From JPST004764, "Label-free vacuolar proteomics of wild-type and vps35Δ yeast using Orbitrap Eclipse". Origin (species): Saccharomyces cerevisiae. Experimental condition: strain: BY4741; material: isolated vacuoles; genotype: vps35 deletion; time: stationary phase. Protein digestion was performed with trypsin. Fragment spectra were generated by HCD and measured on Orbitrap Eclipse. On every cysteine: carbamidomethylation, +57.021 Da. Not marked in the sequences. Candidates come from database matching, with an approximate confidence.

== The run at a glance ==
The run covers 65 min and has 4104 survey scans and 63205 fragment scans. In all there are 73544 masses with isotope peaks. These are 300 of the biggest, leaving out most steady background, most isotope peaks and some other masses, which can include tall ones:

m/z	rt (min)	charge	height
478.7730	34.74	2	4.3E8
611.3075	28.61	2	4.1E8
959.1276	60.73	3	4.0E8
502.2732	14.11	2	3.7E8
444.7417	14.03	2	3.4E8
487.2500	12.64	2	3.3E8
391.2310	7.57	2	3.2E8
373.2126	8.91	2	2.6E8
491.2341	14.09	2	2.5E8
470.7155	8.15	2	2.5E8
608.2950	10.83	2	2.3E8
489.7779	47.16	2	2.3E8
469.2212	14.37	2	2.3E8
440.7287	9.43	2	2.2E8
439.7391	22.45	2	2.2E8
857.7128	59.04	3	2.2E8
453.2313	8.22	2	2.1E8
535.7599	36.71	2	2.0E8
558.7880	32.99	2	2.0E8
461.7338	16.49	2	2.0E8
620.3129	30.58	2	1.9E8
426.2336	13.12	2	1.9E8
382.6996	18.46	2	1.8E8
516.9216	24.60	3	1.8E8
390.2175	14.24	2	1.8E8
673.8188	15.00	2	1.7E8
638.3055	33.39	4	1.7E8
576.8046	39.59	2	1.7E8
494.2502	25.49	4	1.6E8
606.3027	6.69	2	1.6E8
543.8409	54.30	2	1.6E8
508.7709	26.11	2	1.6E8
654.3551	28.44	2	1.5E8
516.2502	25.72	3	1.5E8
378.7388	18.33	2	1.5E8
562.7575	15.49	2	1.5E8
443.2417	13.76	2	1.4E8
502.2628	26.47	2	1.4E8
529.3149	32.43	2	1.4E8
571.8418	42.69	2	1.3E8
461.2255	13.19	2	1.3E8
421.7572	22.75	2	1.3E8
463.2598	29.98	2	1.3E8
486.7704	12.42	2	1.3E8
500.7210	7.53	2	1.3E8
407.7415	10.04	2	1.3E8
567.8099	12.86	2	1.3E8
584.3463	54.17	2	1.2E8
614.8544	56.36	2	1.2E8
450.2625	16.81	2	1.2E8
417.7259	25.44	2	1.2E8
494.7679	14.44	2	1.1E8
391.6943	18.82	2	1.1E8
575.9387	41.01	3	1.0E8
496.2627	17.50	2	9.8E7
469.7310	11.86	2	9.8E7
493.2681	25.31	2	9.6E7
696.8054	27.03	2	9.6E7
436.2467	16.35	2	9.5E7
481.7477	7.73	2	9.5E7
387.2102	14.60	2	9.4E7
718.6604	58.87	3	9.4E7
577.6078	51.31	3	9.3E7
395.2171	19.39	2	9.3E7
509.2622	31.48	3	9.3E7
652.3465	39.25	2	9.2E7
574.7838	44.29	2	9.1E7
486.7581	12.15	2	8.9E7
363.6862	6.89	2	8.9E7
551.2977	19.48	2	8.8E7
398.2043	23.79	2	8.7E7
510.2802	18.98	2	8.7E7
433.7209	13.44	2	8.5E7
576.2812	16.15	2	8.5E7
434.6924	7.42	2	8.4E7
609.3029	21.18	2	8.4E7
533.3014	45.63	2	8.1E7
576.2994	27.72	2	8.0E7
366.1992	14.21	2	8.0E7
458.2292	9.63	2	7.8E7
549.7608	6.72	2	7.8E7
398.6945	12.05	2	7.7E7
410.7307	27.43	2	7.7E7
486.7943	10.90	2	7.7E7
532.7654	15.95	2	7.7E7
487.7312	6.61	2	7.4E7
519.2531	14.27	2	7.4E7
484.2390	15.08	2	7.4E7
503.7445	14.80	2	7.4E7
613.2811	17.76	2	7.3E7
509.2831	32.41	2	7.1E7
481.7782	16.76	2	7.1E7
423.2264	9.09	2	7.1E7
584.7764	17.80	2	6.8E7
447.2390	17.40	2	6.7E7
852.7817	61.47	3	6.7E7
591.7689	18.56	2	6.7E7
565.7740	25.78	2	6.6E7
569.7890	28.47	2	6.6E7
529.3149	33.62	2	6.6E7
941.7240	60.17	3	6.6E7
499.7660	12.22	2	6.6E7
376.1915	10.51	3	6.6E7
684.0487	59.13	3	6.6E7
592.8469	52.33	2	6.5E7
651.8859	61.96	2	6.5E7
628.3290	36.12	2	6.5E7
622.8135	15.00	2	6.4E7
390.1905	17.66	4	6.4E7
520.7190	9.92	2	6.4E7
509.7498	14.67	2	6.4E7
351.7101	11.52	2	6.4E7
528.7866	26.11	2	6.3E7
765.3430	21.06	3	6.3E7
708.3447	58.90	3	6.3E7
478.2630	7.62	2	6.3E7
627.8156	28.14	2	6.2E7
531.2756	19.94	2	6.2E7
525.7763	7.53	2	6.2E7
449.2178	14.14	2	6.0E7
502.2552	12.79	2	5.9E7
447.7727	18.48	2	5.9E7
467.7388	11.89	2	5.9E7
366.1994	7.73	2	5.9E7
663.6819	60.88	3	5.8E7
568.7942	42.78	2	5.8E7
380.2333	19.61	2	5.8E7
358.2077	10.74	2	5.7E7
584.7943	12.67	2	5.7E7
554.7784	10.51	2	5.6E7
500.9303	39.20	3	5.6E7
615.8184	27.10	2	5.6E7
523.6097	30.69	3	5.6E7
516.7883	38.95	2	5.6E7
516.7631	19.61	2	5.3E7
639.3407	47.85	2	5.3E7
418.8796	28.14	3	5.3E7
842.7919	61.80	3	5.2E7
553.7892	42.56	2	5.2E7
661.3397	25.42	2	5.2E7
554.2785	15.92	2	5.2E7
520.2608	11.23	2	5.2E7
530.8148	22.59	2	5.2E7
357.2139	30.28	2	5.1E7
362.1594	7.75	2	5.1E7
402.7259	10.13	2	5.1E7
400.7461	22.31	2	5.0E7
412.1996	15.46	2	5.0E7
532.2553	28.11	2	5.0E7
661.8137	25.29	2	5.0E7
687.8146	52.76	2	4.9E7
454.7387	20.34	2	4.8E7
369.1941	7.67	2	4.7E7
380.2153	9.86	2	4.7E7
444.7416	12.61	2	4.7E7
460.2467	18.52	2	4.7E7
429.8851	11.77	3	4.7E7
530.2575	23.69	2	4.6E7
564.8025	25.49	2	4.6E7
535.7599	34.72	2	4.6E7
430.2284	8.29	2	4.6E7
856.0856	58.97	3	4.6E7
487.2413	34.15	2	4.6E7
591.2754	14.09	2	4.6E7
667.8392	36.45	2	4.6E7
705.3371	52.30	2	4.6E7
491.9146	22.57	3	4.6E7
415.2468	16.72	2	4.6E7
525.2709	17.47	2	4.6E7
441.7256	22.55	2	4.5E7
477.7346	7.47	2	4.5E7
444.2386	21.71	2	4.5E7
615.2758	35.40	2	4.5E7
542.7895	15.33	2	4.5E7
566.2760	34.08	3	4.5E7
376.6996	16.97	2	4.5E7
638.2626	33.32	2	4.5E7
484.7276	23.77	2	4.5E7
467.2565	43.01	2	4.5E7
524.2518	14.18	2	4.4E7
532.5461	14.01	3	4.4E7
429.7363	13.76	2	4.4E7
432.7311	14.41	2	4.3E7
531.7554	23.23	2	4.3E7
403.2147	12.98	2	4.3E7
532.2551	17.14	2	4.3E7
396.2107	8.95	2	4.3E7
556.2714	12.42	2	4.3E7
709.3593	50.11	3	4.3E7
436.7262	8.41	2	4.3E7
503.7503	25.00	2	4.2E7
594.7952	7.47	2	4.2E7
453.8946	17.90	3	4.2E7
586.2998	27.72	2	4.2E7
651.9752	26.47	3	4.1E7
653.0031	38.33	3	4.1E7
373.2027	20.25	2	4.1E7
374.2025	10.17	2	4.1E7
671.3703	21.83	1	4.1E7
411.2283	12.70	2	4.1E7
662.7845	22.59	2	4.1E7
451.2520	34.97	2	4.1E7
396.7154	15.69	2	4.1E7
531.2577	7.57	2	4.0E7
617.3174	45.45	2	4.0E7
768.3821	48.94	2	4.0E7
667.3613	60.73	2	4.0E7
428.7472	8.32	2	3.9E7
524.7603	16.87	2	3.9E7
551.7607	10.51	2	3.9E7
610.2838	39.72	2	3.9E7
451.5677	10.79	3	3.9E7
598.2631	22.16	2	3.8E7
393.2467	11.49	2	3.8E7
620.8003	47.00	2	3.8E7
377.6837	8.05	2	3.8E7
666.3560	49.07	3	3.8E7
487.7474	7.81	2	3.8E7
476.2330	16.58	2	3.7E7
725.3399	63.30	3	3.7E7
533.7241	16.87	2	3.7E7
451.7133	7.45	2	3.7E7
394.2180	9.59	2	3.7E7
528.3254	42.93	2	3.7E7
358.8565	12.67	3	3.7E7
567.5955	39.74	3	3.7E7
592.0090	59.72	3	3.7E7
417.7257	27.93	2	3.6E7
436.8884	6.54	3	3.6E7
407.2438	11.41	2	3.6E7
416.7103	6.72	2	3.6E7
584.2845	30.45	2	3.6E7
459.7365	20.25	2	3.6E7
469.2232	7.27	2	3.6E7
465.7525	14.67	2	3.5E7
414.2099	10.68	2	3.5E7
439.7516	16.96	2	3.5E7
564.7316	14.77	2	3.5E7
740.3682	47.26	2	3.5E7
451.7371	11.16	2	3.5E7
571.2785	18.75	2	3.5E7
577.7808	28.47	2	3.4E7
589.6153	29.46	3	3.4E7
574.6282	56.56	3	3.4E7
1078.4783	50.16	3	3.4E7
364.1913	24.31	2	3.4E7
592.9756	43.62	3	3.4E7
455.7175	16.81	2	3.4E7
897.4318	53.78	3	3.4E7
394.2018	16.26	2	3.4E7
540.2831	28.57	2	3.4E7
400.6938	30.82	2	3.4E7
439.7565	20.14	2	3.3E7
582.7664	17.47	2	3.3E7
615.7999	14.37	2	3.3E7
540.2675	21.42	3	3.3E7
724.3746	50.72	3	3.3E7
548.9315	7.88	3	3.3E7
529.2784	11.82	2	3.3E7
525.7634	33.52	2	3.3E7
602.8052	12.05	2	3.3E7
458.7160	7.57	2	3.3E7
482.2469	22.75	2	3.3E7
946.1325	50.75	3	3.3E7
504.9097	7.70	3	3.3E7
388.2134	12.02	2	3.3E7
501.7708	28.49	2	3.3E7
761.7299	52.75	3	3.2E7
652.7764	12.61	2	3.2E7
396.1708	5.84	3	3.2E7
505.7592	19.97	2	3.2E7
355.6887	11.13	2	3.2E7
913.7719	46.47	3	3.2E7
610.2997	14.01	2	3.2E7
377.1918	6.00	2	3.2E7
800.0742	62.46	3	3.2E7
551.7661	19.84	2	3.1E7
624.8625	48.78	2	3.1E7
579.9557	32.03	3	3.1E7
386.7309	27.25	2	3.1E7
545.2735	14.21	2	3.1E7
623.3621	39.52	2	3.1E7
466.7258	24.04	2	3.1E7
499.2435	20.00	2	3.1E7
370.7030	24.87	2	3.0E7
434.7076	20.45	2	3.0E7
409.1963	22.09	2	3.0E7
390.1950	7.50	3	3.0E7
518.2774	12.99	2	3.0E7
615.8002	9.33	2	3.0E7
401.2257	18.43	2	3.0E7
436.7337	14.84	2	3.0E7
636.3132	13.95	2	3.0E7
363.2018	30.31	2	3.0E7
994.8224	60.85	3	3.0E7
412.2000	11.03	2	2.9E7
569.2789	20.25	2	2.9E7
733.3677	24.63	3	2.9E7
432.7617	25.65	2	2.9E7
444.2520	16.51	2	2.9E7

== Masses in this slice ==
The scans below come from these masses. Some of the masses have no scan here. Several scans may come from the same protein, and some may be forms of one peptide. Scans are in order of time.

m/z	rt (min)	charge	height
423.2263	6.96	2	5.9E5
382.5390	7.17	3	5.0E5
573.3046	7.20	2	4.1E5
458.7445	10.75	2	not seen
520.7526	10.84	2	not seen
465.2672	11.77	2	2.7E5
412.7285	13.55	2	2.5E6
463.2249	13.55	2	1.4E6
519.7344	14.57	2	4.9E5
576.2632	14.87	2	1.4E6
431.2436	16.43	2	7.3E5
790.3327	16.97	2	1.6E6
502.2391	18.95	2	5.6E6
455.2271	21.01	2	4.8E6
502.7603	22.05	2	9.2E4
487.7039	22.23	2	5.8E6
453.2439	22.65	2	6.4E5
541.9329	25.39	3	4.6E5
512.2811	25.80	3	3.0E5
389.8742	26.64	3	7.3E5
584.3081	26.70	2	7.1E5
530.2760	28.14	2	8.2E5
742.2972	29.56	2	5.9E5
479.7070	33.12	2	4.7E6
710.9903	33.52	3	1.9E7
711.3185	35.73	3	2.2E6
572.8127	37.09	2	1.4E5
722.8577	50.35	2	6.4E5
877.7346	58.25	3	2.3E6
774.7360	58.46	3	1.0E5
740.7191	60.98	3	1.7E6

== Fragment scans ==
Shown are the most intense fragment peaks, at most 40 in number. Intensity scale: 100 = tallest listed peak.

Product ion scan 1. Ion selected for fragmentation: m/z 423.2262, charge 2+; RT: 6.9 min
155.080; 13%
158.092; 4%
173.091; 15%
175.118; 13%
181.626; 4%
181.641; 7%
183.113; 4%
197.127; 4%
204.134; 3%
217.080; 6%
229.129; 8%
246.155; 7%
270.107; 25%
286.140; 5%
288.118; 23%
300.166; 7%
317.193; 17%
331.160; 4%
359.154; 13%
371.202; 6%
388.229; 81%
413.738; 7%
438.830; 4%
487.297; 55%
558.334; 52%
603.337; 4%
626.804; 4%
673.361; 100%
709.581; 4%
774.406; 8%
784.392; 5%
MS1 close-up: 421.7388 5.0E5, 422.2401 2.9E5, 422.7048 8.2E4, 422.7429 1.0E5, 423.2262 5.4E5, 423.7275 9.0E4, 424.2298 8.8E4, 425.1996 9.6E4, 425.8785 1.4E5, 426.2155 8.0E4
Ion assignments: 175.118 y1 +R, 246.155 y2 +A, 317.193 y3 +A, 388.229 y4 +A, 487.297 y5 +V, 558.334 y6 +A, 673.361 y7 +D, 774.406 y8 +T, 173.091 b2 +AT, 288.118 b3 +D, 359.154 b4 +A, 158.092 y1-NH3, 229.129 y2-NH3, 300.166 y3-NH3, 371.202 y4-NH3, 155.080 b2-H2O, 270.107 b3-H2O, 331.160 a4, 217.080 internal TD, 286.140 internal DAV
Candidates, best first:
1) ATDAVAAAR (99%)
From: Alpha-soluble NSF attachment protein (SEC17, P32602)

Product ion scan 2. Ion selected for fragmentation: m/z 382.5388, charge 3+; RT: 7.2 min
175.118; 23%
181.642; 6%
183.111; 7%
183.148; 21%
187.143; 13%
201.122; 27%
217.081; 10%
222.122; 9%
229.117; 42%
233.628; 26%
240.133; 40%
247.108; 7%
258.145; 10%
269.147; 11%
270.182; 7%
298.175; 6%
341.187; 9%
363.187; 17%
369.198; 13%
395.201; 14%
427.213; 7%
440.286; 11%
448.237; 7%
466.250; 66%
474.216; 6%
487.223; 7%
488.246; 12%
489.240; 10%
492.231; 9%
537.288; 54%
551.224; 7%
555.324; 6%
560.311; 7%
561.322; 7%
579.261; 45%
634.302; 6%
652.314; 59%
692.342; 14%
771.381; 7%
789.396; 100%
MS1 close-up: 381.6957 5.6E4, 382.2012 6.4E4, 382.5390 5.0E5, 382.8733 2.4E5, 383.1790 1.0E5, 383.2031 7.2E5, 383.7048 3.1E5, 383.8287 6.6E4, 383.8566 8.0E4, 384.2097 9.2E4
Ion assignments: 363.187 y3 +SEK, 492.231 y4 +E, 579.261 y5 +S, 692.342 y6 +I, 789.396 y7 +P, 395.201 y7++, 229.117 b2 +VE, 258.145 y2-H2O, 474.216 y4-H2O, 771.381 y7-H2O, 427.213 b8-NH3++, 201.122 a2, 298.175 internal PIS
Candidates, best first:
1) VEKPISESEK (99%)
From: Coronin-like protein (CRN1, Q06440)

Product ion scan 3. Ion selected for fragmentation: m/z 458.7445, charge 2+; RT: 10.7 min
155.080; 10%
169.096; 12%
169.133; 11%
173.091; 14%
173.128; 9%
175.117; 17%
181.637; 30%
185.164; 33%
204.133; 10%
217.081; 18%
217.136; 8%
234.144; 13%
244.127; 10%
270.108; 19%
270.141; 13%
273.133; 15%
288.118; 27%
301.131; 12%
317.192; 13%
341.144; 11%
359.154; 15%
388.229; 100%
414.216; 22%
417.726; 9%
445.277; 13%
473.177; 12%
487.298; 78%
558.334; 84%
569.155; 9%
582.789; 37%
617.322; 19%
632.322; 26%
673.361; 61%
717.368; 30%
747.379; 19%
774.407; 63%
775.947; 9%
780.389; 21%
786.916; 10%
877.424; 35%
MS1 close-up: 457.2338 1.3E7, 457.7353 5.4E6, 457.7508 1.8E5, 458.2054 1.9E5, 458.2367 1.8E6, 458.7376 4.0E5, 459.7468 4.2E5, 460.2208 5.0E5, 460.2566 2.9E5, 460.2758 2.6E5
Relative to scan 1, the neutral mass is about 71.04 Da heavier. Shared peaks include that scan's y1, y3, y4, y5, y6, y7 and y8. Moved by the same mass: that scan's b2 to 244.127 (b3 here), b3 to 359.154 (b4 here).
Ion assignments: 175.117 y1 +R, 317.192 y3 +AA, 388.229 y4 +A, 487.298 y5 +V, 558.334 y6 +A, 673.361 y7 +D, 774.407 y8 +T, 244.127 b3 +AAT, 359.154 b4 +D, 414.216 y9-H2O++, 341.144 b4-H2O, 155.080 internal AT-H2O, 173.091 internal AT, 217.081 internal TD, 270.108 internal ATD-H2O, 288.118 internal ATD
Candidates, best first:
1) AATDAVAAAR (99%)
From: Alpha-soluble NSF attachment protein (SEC17, P32602)

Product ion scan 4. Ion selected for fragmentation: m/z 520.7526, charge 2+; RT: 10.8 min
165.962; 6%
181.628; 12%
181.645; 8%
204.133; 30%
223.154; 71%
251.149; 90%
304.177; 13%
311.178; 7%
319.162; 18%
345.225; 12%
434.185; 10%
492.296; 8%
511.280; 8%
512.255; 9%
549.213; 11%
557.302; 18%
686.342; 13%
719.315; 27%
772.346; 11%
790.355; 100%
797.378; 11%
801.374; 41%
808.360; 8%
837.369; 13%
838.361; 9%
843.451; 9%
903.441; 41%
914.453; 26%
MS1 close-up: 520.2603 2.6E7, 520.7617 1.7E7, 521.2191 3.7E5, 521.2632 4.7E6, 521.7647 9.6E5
Ion assignments: 204.133 y2 +GK, 319.162 y3 +D, 434.185 y4 +D, 549.213 y5 +D, 719.315 y7 +GI, 790.355 y8 +A, 903.441 y9 +L, 251.149 b2 +HL, 492.296 b5 +AGI, 837.369 b8 +DDD, 772.346 y8-H2O, 304.177 b3-H2O, 223.154 a2
Candidates, best first:
1) HLAGIDDDGK (99%)
From: Asparagine synthetase [glutamine-hydrolyzing] 1 (ASN1, P49089)

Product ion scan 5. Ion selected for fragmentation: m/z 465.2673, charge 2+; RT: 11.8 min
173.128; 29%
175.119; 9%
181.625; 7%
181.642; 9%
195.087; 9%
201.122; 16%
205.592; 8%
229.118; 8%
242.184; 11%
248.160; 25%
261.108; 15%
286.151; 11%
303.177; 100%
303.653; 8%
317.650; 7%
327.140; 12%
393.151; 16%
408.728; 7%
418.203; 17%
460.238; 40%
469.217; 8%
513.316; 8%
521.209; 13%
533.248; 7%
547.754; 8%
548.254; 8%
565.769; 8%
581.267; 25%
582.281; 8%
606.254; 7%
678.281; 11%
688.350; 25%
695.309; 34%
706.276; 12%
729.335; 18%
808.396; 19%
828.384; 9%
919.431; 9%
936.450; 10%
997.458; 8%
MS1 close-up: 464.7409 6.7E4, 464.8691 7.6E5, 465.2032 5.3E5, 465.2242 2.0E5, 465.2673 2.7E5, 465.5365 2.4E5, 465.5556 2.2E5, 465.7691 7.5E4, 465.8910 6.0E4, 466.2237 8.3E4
Ion assignments: 248.160 y2 +TK, 460.238 y4 +PD, 688.350 y6 +ID, 408.728 y7++ +K, 242.184 b2 +LK
Candidates, best first:
1) LKIDPDTK (99%)
From: DNA-directed RNA polymerase II subunit RPB11 (RPB11, P38902)

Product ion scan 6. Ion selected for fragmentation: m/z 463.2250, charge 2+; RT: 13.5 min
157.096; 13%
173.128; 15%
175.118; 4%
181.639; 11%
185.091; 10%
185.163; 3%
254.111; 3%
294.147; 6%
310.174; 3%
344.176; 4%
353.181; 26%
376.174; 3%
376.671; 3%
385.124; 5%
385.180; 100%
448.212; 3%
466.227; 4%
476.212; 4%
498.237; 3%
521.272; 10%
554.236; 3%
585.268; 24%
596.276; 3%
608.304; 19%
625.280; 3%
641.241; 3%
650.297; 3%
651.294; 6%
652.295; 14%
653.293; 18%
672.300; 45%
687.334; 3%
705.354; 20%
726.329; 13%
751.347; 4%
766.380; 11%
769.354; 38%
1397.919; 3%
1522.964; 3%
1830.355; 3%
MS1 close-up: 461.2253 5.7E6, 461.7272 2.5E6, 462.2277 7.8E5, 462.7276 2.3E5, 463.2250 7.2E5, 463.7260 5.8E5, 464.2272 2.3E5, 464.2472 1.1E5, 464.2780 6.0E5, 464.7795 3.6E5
Ion assignments: 294.147 y2 +M(ox)K, 498.237 y4 +GF, 585.268 y5 +S, 672.300 y6 +S, 769.354 y7 +P, 385.180 y7++, 157.096 b2 +GV, 521.272 y5-CH4SO, 608.304 y6-CH4SO, 705.354 y7-CH4SO, 751.347 y7-H2O, 353.181 y7-CH4SO++, 376.174 y7-H2O++, 185.091 internal PS, 476.212 internal PSSGF
Candidates, best first:
1) GVPSSGFM(ox)K (99%)
From: Alpha-soluble NSF attachment protein (SEC17, P32602)

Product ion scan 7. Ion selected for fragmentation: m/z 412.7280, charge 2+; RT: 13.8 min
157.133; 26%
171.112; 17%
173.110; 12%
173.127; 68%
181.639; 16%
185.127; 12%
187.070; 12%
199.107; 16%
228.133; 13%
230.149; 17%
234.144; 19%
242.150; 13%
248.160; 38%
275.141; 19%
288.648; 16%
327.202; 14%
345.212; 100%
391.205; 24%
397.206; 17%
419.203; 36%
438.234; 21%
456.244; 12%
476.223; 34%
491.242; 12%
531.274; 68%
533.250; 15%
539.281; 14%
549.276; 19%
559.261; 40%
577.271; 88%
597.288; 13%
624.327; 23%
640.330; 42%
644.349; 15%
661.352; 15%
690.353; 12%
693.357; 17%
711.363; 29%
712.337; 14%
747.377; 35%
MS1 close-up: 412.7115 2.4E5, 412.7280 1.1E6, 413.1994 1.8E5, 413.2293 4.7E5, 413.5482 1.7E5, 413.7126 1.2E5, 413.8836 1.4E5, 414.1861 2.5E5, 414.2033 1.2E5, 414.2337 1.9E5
Ion assignments: 234.144 y2 +SK, 438.234 y4 +GF, 539.281 y5 +T, 640.330 y6 +T, 711.363 y7 +A, 185.127 b2 +LA, 693.357 y7-H2O, 157.133 a2
Candidates, best first:
1) LATTGFSK (99%)
From: Coronin-like protein (CRN1, Q06440)

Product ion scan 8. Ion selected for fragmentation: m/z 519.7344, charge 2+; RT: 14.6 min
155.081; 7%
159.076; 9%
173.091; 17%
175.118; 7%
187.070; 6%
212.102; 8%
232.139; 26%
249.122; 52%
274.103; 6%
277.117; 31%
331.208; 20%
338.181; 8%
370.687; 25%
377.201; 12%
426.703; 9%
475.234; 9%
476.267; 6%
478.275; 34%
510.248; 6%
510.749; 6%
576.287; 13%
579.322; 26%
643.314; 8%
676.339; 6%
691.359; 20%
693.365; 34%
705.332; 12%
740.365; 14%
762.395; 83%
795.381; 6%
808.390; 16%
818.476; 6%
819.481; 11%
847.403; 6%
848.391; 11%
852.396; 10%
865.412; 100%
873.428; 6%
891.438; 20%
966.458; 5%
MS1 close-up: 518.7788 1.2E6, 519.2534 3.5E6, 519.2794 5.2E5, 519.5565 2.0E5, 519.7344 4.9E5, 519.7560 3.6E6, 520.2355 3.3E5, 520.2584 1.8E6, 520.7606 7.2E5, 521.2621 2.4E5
Ion assignments: 175.118 y1 +R, 338.181 y2 +Y, 576.287 y4 +TH, 705.332 y5 +E, 852.396 y6 +F, 426.703 y6++, 187.070 b2 +DA, 159.076 a2
Candidates, best first:
1) DAFETHYR (90%)
From: Cell division control protein 53 (CDC53, Q12018)

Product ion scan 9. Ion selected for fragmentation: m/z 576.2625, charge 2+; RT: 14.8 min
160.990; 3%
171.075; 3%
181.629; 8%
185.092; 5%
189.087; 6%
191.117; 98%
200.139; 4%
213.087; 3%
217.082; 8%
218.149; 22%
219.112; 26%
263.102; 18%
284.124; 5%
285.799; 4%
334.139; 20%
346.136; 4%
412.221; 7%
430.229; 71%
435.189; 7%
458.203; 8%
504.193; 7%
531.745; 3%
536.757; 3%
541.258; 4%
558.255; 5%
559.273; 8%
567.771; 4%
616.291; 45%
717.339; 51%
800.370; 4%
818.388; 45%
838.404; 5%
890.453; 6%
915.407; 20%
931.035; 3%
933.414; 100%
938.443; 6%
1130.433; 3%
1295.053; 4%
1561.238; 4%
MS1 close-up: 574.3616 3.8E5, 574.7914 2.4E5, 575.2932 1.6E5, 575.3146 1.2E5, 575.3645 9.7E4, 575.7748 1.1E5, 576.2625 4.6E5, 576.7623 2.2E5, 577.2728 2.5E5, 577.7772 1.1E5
Ion assignments: 218.149 y2 +AK, 430.229 y4 +PD, 559.273 y5 +E, 616.291 y6 +G, 717.339 y7 +T, 818.388 y8 +T, 933.414 y9 +D, 219.112 b2 +AF, 334.139 b3 +D, 435.189 b4 +T, 200.139 y2-H2O, 412.221 y4-H2O, 541.258 y5-H2O, 800.370 y8-H2O, 915.407 y9-H2O, 458.203 y9-H2O++, 191.117 a2, 185.092 internal PD-CO, 189.087 internal DT-CO, 213.087 internal PD, 217.082 internal DT, 263.102 internal FD, 284.124 internal GEP
Candidates, best first:
1) AFDTTGEPDAK (99%)
From: Asparagine synthetase [glutamine-hydrolyzing] 1 (ASN1, P49089)

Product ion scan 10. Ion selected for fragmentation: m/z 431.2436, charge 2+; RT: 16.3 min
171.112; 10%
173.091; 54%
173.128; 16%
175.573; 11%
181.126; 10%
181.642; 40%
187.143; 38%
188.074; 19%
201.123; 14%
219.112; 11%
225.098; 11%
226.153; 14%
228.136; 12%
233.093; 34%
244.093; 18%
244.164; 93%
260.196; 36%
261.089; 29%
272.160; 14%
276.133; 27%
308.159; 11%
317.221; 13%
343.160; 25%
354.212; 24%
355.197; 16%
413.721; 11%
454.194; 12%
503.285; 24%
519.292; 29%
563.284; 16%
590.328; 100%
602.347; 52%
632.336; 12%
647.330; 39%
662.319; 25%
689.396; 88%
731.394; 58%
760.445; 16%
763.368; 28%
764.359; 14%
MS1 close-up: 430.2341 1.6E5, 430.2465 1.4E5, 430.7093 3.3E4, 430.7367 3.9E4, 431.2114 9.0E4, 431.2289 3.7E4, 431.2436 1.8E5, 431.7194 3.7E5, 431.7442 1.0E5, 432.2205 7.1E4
Ion assignments: 244.164 y2 +PK, 519.292 y4 +FQ, 590.328 y5 +A, 689.396 y6 +V, 173.091 b2 +TA, 272.160 b3 +V, 226.153 y2-H2O, 354.212 y3-H2O, 355.197 y3-NH3
Candidates, best first:
1) TAVAFQPK (99%)
From: Protein phosphatase 2C homolog 7, mitochondrial (PTC7, P38797)

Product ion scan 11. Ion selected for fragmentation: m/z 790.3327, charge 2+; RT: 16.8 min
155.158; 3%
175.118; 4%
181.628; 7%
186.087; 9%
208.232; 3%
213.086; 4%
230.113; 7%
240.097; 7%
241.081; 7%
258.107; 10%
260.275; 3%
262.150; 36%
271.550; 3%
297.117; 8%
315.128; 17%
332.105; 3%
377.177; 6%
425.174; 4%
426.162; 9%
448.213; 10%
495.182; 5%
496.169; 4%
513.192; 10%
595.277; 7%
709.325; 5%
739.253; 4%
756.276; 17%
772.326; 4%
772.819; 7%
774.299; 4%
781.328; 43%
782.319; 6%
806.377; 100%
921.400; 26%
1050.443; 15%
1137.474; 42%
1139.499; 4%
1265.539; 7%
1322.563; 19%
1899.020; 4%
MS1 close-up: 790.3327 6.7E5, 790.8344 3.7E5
Ion assignments: 175.118 y1 +R, 262.150 y2 +S, 377.177 y3 +D, 448.213 y4 +A, 595.277 y5 +F, 709.325 y6 +N, 806.377 y7 +P, 921.400 y8 +D, 1050.443 y9 +E, 1137.474 y10 +S, 1265.539 y11 +Q, 1322.563 y12 +G, 258.107 b2 +QE, 315.128 b3 +G, 240.097 b2-H2O, 241.081 b2-NH3, 297.117 b3-H2O, 425.174 b4-H2O, 426.162 b4-NH3, 513.192 b5-NH3, 756.276 b7-H2O, 230.113 a2, 781.328 precursor-H2O++, 186.087 internal GQ, 213.086 internal DP, 332.105 internal SED
Candidates, best first:
1) QEGQSEDPNFADSR (99%)
From: Alpha-soluble NSF attachment protein (SEC17, P32602)

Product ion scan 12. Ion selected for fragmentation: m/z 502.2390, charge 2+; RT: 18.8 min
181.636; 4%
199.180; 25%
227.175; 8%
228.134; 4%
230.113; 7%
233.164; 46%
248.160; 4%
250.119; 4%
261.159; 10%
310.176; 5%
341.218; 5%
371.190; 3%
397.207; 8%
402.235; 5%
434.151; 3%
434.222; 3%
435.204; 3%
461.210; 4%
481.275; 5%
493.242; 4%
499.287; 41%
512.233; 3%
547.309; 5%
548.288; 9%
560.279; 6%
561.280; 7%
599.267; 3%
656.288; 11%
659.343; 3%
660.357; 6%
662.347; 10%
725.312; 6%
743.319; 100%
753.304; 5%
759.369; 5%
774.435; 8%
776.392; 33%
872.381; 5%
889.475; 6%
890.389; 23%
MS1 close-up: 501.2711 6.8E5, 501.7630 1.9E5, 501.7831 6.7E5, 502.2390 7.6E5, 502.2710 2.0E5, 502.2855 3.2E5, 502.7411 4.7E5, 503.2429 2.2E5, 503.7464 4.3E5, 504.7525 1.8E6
Ion assignments: 310.176 y2 +YK, 397.207 y3 +S, 512.233 y4 +D, 599.267 y5 +S, 656.288 y6 +G, 743.319 y7 +S, 890.389 y8 +F, 261.159 b2 +LF, 725.312 y7-H2O, 872.381 y8-H2O, 233.164 a2
Candidates, best first:
1) LFSGSDSYK (99%)
From: Alpha-soluble NSF attachment protein (SEC17, P32602)
Apparently also in the isolation window: IINYPPGTK (2+, m/z 501.78): 227.175 b2, 248.160 y2, 341.218 b3, 402.235 y4, 499.287 y5, 662.347 y6, 776.392 y7, 889.475 y8

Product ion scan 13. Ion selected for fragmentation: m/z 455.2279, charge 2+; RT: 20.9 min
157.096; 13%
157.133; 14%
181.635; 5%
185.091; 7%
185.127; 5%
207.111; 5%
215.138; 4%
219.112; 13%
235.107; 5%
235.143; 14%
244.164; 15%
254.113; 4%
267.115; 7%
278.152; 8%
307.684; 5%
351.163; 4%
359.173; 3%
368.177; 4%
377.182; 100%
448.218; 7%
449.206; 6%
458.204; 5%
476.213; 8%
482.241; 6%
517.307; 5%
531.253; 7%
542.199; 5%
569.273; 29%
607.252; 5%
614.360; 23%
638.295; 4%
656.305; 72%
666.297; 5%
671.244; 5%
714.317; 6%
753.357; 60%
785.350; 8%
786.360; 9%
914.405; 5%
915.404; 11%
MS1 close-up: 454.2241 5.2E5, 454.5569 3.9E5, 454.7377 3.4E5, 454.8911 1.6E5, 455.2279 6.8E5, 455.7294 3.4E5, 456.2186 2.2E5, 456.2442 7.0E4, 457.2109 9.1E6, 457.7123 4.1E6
Against scan 6, the neutral mass is about 15.99 Da lighter. Shared peaks include scan 6's b2. Moved by the same mass: that scan's y2 to 278.152, y4 to 482.241, y5 to 569.273, y6 to 656.305, y7 to 753.357.
Ion assignments: 278.152 y2 +MK, 482.241 y4 +GF, 569.273 y5 +S, 656.305 y6 +S, 753.357 y7 +P, 377.182 y7++, 157.096 b2 +GV, 638.295 y6-H2O, 368.177 y7-H2O++, 185.091 internal PS, 476.213 internal PSSGF, 607.252 internal PSSGFM
Candidates, best first:
1) GVPSSGFMK (99%)
From: Alpha-soluble NSF attachment protein (SEC17, P32602)

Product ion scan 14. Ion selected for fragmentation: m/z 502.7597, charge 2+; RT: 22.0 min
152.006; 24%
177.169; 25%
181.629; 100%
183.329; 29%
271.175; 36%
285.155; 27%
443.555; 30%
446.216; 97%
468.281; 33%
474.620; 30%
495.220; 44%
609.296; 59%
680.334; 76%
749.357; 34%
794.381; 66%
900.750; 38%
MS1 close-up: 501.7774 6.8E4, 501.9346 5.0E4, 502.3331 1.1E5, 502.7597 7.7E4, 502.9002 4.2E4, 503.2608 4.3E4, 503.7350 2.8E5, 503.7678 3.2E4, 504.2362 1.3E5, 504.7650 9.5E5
Ion assignments: 609.296 y5, 680.334 y6 +A, 794.381 y7 +N, 446.216 y8++ +P
Candidates, best first:
1) LPNAGETFR (99%)
From: Ribokinase (RBK1, P25332)

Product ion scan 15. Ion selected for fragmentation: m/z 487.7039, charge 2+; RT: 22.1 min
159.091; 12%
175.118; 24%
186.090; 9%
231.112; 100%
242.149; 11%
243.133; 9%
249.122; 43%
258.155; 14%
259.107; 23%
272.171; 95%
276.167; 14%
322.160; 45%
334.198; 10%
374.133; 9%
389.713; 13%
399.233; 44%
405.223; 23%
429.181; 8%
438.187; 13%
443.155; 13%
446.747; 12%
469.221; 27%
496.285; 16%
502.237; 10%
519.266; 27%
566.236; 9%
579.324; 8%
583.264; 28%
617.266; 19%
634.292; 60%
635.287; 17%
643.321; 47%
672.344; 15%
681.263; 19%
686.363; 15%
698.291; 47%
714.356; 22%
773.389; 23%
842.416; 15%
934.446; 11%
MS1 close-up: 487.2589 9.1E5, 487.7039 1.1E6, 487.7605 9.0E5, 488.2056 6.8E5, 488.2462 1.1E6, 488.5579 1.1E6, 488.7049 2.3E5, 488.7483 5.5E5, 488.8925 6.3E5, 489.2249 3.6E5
Ion assignments: 175.118 y1 +R, 469.221 y3 +FM(ox), 583.264 y4 +N, 698.291 y5 +D, 258.155 y2-CH4SO, 405.223 y3-CH4SO, 519.266 y4-CH4SO, 566.236 y4-NH3, 634.292 y5-CH4SO, 681.263 y5-NH3, 259.107 b2-H2O, 374.133 b3-H2O, 249.122 a2
Candidates, best first:
1) EFDNFM(ox)R (99%)
From: Alpha-soluble NSF attachment protein (SEC17, P32602)

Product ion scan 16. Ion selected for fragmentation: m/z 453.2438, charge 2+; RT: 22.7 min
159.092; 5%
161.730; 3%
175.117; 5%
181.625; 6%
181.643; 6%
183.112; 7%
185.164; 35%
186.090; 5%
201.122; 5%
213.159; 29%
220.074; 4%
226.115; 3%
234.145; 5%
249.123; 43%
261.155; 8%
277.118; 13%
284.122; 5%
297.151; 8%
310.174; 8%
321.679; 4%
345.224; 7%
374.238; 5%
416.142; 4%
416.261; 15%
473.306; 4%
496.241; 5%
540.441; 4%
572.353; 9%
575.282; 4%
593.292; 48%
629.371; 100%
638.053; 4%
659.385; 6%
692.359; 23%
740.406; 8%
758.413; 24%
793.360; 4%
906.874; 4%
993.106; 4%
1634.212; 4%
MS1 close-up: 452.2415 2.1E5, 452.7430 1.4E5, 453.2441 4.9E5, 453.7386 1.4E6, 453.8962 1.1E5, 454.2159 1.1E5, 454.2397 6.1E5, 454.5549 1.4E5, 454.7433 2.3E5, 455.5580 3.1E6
Ion assignments: 175.117 y1 +R, 345.224 y3 +GI, 416.261 y4 +A, 572.353 y6 +GV, 629.371 y7 +G, 758.413 y8 +E, 277.118 b2 +FE, 740.406 y8-H2O, 249.123 a2
Candidates, best first:
1) FEGGVAGIR (99%)
From: Repression factor of MSEs protein 1 (RFM1, Q12192)

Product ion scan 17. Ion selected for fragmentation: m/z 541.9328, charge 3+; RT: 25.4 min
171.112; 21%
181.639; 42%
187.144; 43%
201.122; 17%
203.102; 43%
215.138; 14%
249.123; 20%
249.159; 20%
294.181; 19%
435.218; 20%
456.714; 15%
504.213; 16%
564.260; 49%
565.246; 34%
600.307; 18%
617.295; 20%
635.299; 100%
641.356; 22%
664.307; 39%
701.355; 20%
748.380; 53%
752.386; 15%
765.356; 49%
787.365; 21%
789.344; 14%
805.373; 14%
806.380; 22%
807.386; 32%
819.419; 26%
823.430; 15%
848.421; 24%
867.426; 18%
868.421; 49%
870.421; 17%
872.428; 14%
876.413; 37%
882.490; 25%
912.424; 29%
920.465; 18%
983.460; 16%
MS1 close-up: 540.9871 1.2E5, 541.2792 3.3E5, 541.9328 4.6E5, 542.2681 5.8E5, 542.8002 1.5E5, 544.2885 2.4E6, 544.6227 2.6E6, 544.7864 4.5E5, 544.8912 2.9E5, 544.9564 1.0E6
Ion assignments: 435.218 y4, 564.260 y5 +E, 635.299 y6 +A, 748.380 y7 +L, 819.419 y8 +A, 920.465 y9 +T, 504.213 b4, 617.295 b5 +I, 805.373 b7 +ST, 876.413 b8 +A, 787.365 b7-H2O, 848.421 a8
Candidates, best first:
1) KMDEISTALAENSSK (99%)
From: Protein phosphatase 2C homolog 7, mitochondrial (PTC7, P38797)

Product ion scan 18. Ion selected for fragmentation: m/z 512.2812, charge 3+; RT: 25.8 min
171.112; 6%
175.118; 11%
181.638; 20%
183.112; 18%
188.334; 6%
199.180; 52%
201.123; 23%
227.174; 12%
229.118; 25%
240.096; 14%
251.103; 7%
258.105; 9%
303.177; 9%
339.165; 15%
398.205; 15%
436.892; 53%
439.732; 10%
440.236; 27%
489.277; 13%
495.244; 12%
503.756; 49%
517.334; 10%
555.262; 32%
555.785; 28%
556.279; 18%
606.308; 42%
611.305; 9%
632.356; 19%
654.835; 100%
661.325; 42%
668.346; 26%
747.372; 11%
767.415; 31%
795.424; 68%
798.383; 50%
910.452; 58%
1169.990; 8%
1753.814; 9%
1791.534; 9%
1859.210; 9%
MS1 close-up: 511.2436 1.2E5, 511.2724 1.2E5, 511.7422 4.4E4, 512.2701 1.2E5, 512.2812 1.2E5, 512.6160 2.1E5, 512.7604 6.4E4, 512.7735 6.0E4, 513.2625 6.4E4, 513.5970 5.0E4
Ion assignments: 175.118 y1 +R, 489.277 y4 +NIS, 661.325 y6 +GD, 798.383 y7 +H, 555.785 y10++ +AQL, 606.308 y11++ +T, 654.835 y12++ +P, 436.892 y12+++, 227.174 b2 +IL, 199.180 a2, 398.205 internal PTAQ
Candidates, best first:
1) ILPTAQLHGDNISR (99%)
From: ARF3-interacting protein 1 (AFI1, Q99222)

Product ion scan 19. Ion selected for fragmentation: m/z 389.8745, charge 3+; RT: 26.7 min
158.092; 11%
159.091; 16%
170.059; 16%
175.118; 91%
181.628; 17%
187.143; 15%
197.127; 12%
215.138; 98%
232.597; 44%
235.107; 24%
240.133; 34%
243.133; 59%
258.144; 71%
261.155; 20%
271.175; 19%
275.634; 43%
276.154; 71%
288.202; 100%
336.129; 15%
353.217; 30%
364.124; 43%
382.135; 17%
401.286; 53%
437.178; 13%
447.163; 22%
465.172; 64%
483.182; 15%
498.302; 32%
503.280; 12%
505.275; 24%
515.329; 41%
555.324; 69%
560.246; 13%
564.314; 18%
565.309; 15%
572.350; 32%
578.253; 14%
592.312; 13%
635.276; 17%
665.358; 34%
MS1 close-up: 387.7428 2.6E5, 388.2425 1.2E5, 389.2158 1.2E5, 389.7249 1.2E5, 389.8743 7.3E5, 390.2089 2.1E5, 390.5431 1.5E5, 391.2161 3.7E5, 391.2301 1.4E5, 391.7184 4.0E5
Ion assignments: 175.118 y1 +R, 288.202 y2 +I, 401.286 y3 +L, 515.329 y4 +N, 572.350 y5 +G, 382.135 b3 +EDH, 483.182 b4 +T, 158.092 y1-NH3, 271.175 y2-NH3, 498.302 y4-NH3, 555.324 y5-NH3, 364.124 b3-H2O, 465.172 b4-H2O, 578.253 b5-H2O, 635.276 b6-H2O, 187.143 internal TL-CO, 197.127 internal TL-H2O, 215.138 internal TL
Candidates, best first:
1) EDHTLGNLIR (99%)
From: DNA-directed RNA polymerase II subunit RPB11 (RPB11, P38902)

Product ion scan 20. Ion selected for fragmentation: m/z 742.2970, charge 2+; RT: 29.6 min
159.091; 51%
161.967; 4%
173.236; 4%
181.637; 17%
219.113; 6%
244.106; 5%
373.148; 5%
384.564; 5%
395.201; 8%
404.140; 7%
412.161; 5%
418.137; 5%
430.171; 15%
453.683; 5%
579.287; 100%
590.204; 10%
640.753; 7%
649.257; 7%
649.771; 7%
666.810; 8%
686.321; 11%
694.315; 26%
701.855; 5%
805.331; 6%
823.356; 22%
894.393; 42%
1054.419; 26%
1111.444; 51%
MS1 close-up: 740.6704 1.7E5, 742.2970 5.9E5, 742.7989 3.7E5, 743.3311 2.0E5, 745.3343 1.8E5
Ion assignments: 395.201 y3 +GRY, 579.287 y5 +PS, 694.315 y6 +D, 823.356 y7 +E, 894.393 y8 +A, 1054.419 y9 +C, 1111.444 y10 +G, 649.257 y11++ +W, 373.148 b3 +ADW, 430.171 b4 +G, 590.204 b5 +C, 640.753 y11-NH3++, 412.161 b4-H2O, 244.106 internal WG, 404.140 internal WGC, 418.137 internal GCAE, 159.091 immonium W
Candidates, best first:
1) ADWGCAEDPSGRY (99%)
From: Asparagine synthetase [glutamine-hydrolyzing] 1 (ASN1, P49089) (or a close relative)

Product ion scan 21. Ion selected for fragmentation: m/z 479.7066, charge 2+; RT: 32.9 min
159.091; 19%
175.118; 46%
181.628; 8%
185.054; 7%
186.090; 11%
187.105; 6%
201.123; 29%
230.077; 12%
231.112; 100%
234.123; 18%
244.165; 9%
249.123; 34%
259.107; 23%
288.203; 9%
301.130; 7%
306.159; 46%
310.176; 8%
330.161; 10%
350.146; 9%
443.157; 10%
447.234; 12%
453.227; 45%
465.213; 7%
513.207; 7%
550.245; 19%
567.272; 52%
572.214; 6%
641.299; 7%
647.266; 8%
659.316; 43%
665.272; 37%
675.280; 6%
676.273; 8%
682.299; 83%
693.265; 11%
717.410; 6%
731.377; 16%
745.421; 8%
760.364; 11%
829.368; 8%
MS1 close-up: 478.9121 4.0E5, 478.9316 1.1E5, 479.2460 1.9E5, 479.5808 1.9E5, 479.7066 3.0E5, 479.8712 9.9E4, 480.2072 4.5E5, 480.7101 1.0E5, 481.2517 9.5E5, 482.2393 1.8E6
Against scan 15, the neutral mass is about 15.99 Da lighter. Shared peaks include that scan's y1. Shifted by that mass: scan 15's y3 to 453.227, y4 to 567.272, y5 to 682.299.
Ion assignments: 175.118 y1 +R, 306.159 y2 +M, 453.227 y3 +F, 567.272 y4 +N, 682.299 y5 +D, 829.368 y6 +F, 550.245 y4-NH3, 665.272 y5-NH3, 259.107 b2-H2O, 249.123 a2, 230.077 internal DN
Candidates, best first:
1) EFDNFMR (99%)
From: Alpha-soluble NSF attachment protein (SEC17, P32602)

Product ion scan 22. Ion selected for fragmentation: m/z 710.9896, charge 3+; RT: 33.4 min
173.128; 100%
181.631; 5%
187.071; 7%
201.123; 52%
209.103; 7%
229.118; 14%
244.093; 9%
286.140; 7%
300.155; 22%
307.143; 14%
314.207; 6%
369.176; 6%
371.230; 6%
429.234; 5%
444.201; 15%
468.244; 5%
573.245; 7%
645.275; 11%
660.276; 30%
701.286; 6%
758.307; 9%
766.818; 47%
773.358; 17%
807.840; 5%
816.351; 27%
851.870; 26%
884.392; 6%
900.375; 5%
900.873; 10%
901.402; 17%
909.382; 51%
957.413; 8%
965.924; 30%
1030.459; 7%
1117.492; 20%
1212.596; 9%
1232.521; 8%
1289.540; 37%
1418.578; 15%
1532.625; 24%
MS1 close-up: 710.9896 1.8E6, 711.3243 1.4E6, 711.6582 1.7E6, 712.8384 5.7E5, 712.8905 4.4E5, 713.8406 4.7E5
Ion assignments: 307.143 y2 +CK, 444.201 y3 +H, 573.245 y4 +E, 660.276 y5 +S, 773.358 y6 +L, 1030.459 y8 +EQ, 1117.492 y9 +S, 1232.521 y10 +D, 1289.540 y11 +G, 645.275 y11++, 1418.578 y12 +E, 1532.625 y13 +N, 766.818 y13++, 816.351 y14++ +V, 851.870 y15++ +A, 909.382 y16++ +D, 965.924 y17++ +I, 201.123 b2 +SL, 314.207 b3 +I, 429.234 b4 +D, 884.392 y7-NH3, 701.286 y12-NH3++, 758.307 y13-NH3++, 807.840 y14-NH3++, 900.375 y16-H2O++, 900.873 y16-NH3++, 957.413 y17-NH3++, 173.128 a2, 187.071 internal DA, 229.118 internal ID, 244.093 internal NE, 286.140 internal DAV, 300.155 internal IDA
Candidates, best first:
1) SLIDAVNEGDSEQLSEHCK (99%)
From: Alpha-soluble NSF attachment protein (SEC17, P32602)

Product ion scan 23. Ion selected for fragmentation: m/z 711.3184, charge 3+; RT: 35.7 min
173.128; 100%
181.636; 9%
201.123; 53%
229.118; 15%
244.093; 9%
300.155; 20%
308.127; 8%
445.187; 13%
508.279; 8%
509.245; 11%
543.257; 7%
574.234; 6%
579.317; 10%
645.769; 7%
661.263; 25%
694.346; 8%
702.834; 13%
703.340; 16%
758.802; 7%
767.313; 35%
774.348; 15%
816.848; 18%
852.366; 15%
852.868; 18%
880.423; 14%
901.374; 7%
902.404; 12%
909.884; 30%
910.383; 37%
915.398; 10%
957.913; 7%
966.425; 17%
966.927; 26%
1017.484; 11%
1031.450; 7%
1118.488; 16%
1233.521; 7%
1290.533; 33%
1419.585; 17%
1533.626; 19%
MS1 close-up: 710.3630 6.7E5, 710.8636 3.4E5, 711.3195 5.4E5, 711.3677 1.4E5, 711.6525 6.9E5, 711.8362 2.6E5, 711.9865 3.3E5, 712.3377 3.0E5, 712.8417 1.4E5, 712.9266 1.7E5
Ion assignments: nothing assigned
Candidates, best first: no reliable match

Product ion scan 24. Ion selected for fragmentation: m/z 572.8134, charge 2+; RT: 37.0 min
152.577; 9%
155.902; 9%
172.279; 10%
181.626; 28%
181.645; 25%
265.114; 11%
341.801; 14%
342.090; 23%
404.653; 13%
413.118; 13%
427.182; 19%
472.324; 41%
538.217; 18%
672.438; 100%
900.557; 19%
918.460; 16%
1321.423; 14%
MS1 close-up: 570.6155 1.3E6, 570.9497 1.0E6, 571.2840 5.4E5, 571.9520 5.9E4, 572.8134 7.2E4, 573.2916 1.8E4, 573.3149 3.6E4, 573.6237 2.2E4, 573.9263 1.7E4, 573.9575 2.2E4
Ion assignments: 472.324 y4, 672.438 y6 +TV, 900.557 y8 +DI, 342.090 b3-H2O
Candidates, best first:
1) EDDITVVVVR (90%)
From: Protein phosphatase 2C homolog 7, mitochondrial (PTC7, P38797)

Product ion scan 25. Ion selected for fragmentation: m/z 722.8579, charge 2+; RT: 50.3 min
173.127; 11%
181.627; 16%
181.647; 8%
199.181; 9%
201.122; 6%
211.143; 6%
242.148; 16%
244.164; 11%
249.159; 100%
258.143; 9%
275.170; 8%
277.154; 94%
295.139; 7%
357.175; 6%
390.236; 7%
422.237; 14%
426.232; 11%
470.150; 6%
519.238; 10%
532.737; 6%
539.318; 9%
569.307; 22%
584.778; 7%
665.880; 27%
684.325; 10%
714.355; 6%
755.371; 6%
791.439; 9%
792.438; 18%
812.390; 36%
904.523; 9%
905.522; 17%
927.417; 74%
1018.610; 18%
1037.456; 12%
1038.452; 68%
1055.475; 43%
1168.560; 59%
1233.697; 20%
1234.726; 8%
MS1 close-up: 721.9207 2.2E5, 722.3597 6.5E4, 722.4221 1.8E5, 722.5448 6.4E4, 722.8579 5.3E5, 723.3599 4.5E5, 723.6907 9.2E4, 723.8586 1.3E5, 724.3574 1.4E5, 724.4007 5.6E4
Ion assignments: 275.170 y2 +QK, 422.237 y3 +F, 569.307 y4 +F, 755.371 y6 +AD, 812.390 y7 +G, 927.417 y8 +D, 1055.475 y9 +Q, 1168.560 y10 +I, 584.778 y10++, 277.154 b2 +YL, 390.236 b3 +I, 258.143 y2-NH3, 1037.456 y9-H2O, 1038.452 y9-NH3, 519.238 y9-H2O++, 249.159 a2, 242.148 internal IQ, 357.175 internal IQD
Candidates, best first:
1) YLIQDGADFFQK (99%)
From: Palmitoyltransferase AKR1 (AKR1, P39010)
Apparently also in the isolation window: IPSQLIFNAQALK (2+, m/z 721.92): 211.143 b2, 426.232 b4, 539.318 b5, 791.439 y7, 904.523 y8

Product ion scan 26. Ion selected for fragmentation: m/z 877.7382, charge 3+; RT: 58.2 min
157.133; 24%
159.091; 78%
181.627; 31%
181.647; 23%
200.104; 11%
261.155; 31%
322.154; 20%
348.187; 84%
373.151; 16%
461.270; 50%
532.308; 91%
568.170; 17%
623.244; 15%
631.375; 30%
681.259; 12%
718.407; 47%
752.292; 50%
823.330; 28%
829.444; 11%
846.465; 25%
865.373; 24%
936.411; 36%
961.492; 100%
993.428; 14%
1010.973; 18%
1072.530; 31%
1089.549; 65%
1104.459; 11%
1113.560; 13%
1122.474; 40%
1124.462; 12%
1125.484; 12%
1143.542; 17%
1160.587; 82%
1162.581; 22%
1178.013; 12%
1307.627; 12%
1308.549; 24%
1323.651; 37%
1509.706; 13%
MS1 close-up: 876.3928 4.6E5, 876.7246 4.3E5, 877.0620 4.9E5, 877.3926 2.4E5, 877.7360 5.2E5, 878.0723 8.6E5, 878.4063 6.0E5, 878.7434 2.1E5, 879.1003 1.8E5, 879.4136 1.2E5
Ion assignments: 261.155 y2 +NK, 348.187 y3 +S, 461.270 y4 +L, 532.308 y5 +A, 631.375 y6 +V, 718.407 y7 +S, 846.465 y8 +Q, 961.492 y9 +D, 1089.549 y10 +Q, 1160.587 y11 +A, 1323.651 y12 +Y, 623.244 b5, 752.292 b6 +E, 865.373 b7 +L, 936.411 b8 +A, 993.428 b9 +G, 1122.474 b10 +E, 1308.549 b11 +W, 829.444 y8-NH3, 1072.530 y10-NH3, 1104.459 b10-H2O, 157.133 a2, 200.104 internal AQ, 373.151 internal GEW, 568.170 internal DCYE, 159.091 immonium W
Candidates, best first:
1) AIDCYELAGEWYAQDQSVALSNK (99%)
From: Alpha-soluble NSF attachment protein (SEC17, P32602)

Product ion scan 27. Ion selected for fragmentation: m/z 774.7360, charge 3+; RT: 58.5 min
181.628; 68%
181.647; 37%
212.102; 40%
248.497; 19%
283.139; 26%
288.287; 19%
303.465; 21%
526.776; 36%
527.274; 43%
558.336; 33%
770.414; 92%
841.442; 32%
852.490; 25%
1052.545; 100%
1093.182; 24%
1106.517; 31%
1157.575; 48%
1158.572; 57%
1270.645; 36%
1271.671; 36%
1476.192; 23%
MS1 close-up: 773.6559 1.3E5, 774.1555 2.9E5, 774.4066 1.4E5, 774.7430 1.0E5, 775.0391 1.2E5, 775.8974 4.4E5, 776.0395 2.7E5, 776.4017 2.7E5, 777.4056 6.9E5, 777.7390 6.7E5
Ion assignments: 558.336 y5, 770.414 y7 +PD, 841.442 y8 +A, 1052.545 y10 +PN, 526.776 y10++, 1157.575 b11, 1270.645 b12 +L, 212.102 internal PN, 283.139 internal PNA, 527.274 y10++ isotope, 1158.572 b11 isotope
Candidates, best first:
1) GWTSLHSFAIGLPNAPDLQAAR (60%)
From: Asparagine synthetase [glutamine-hydrolyzing] 1 (ASN1, P49089), if the peptide is right

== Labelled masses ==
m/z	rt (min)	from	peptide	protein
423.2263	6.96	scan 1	ATDAVAAAR	SEC17
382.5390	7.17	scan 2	VEKPISESEK	CRN1
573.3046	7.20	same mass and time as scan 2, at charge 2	VEKPISESEK	CRN1
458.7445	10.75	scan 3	AATDAVAAAR	SEC17
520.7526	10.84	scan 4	HLAGIDDDGK	ASN1
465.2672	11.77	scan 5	LKIDPDTK	RPB11
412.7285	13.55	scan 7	LATTGFSK	CRN1
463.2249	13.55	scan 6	GVPSSGFM(ox)K	SEC17
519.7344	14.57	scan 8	DAFETHYR	CDC53
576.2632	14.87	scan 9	AFDTTGEPDAK	ASN1
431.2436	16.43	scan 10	TAVAFQPK	PTC7
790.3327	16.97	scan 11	QEGQSEDPNFADSR	SEC17
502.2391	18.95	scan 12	LFSGSDSYK	SEC17
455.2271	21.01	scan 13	GVPSSGFMK	SEC17
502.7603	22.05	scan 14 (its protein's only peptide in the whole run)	LPNAGETFR	RBK1 (rests on one peptide)
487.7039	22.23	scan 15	EFDNFM(ox)R	SEC17
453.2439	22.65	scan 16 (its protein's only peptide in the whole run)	FEGGVAGIR	RFM1 (rests on one peptide)
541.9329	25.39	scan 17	KMDEISTALAENSSK	PTC7
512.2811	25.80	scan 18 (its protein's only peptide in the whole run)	ILPTAQLHGDNISR	AFI1 (rests on one peptide)
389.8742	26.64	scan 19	EDHTLGNLIR	RPB11
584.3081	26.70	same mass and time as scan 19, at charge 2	EDHTLGNLIR	RPB11
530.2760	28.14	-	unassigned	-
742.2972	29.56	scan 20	ADWGCAEDPSGRY	ASN1 (or a close relative)
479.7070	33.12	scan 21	EFDNFMR	SEC17
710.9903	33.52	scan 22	SLIDAVNEGDSEQLSEHCK	SEC17
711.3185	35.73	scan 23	unassigned	-
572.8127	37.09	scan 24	EDDITVVVVR	PTC7
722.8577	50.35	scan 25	YLIQDGADFFQK	AKR1
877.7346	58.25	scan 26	AIDCYELAGEWYAQDQSVALSNK	SEC17
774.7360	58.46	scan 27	GWTSLHSFAIGLPNAPDLQAAR (uncertain)	ASN1, if the peptide is right
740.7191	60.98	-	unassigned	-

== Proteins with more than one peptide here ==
- Scans 1, 3, 6, 11, 12, 13, 15, 21, 22 and 26: 8 peptides of Alpha-soluble NSF attachment protein (SEC17, P32602). These scans cover residues 15-32, 137-159, 211-220, 223-236 and 243-268 of its 292 residues.
- Scans 2 and 7: 2 peptides of Coronin-like protein (CRN1, Q06440). These scans cover residues 240-247 and 436-445 of its 651 residues.
- Scans 4, 9 and 20: 3 peptides of Asparagine synthetase [glutamine-hydrolyzing] 1 (ASN1, P49089). These scans cover residues 269-278, 457-467 and 551-563 of its 572 residues. 1 of the peptides could also come from a close relative. Scan 27 may belong here too.
- Scans 5 and 19: 2 peptides of DNA-directed RNA polymerase II subunit RPB11 (RPB11, P38902). These scans cover residues 19-26 and 38-47 of its 120 residues.
- Scans 10, 17 and 24: 3 peptides of Protein phosphatase 2C homolog 7, mitochondrial (PTC7, P38797). These scans cover residues 63-70, 131-145 and 332-341 of its 343 residues.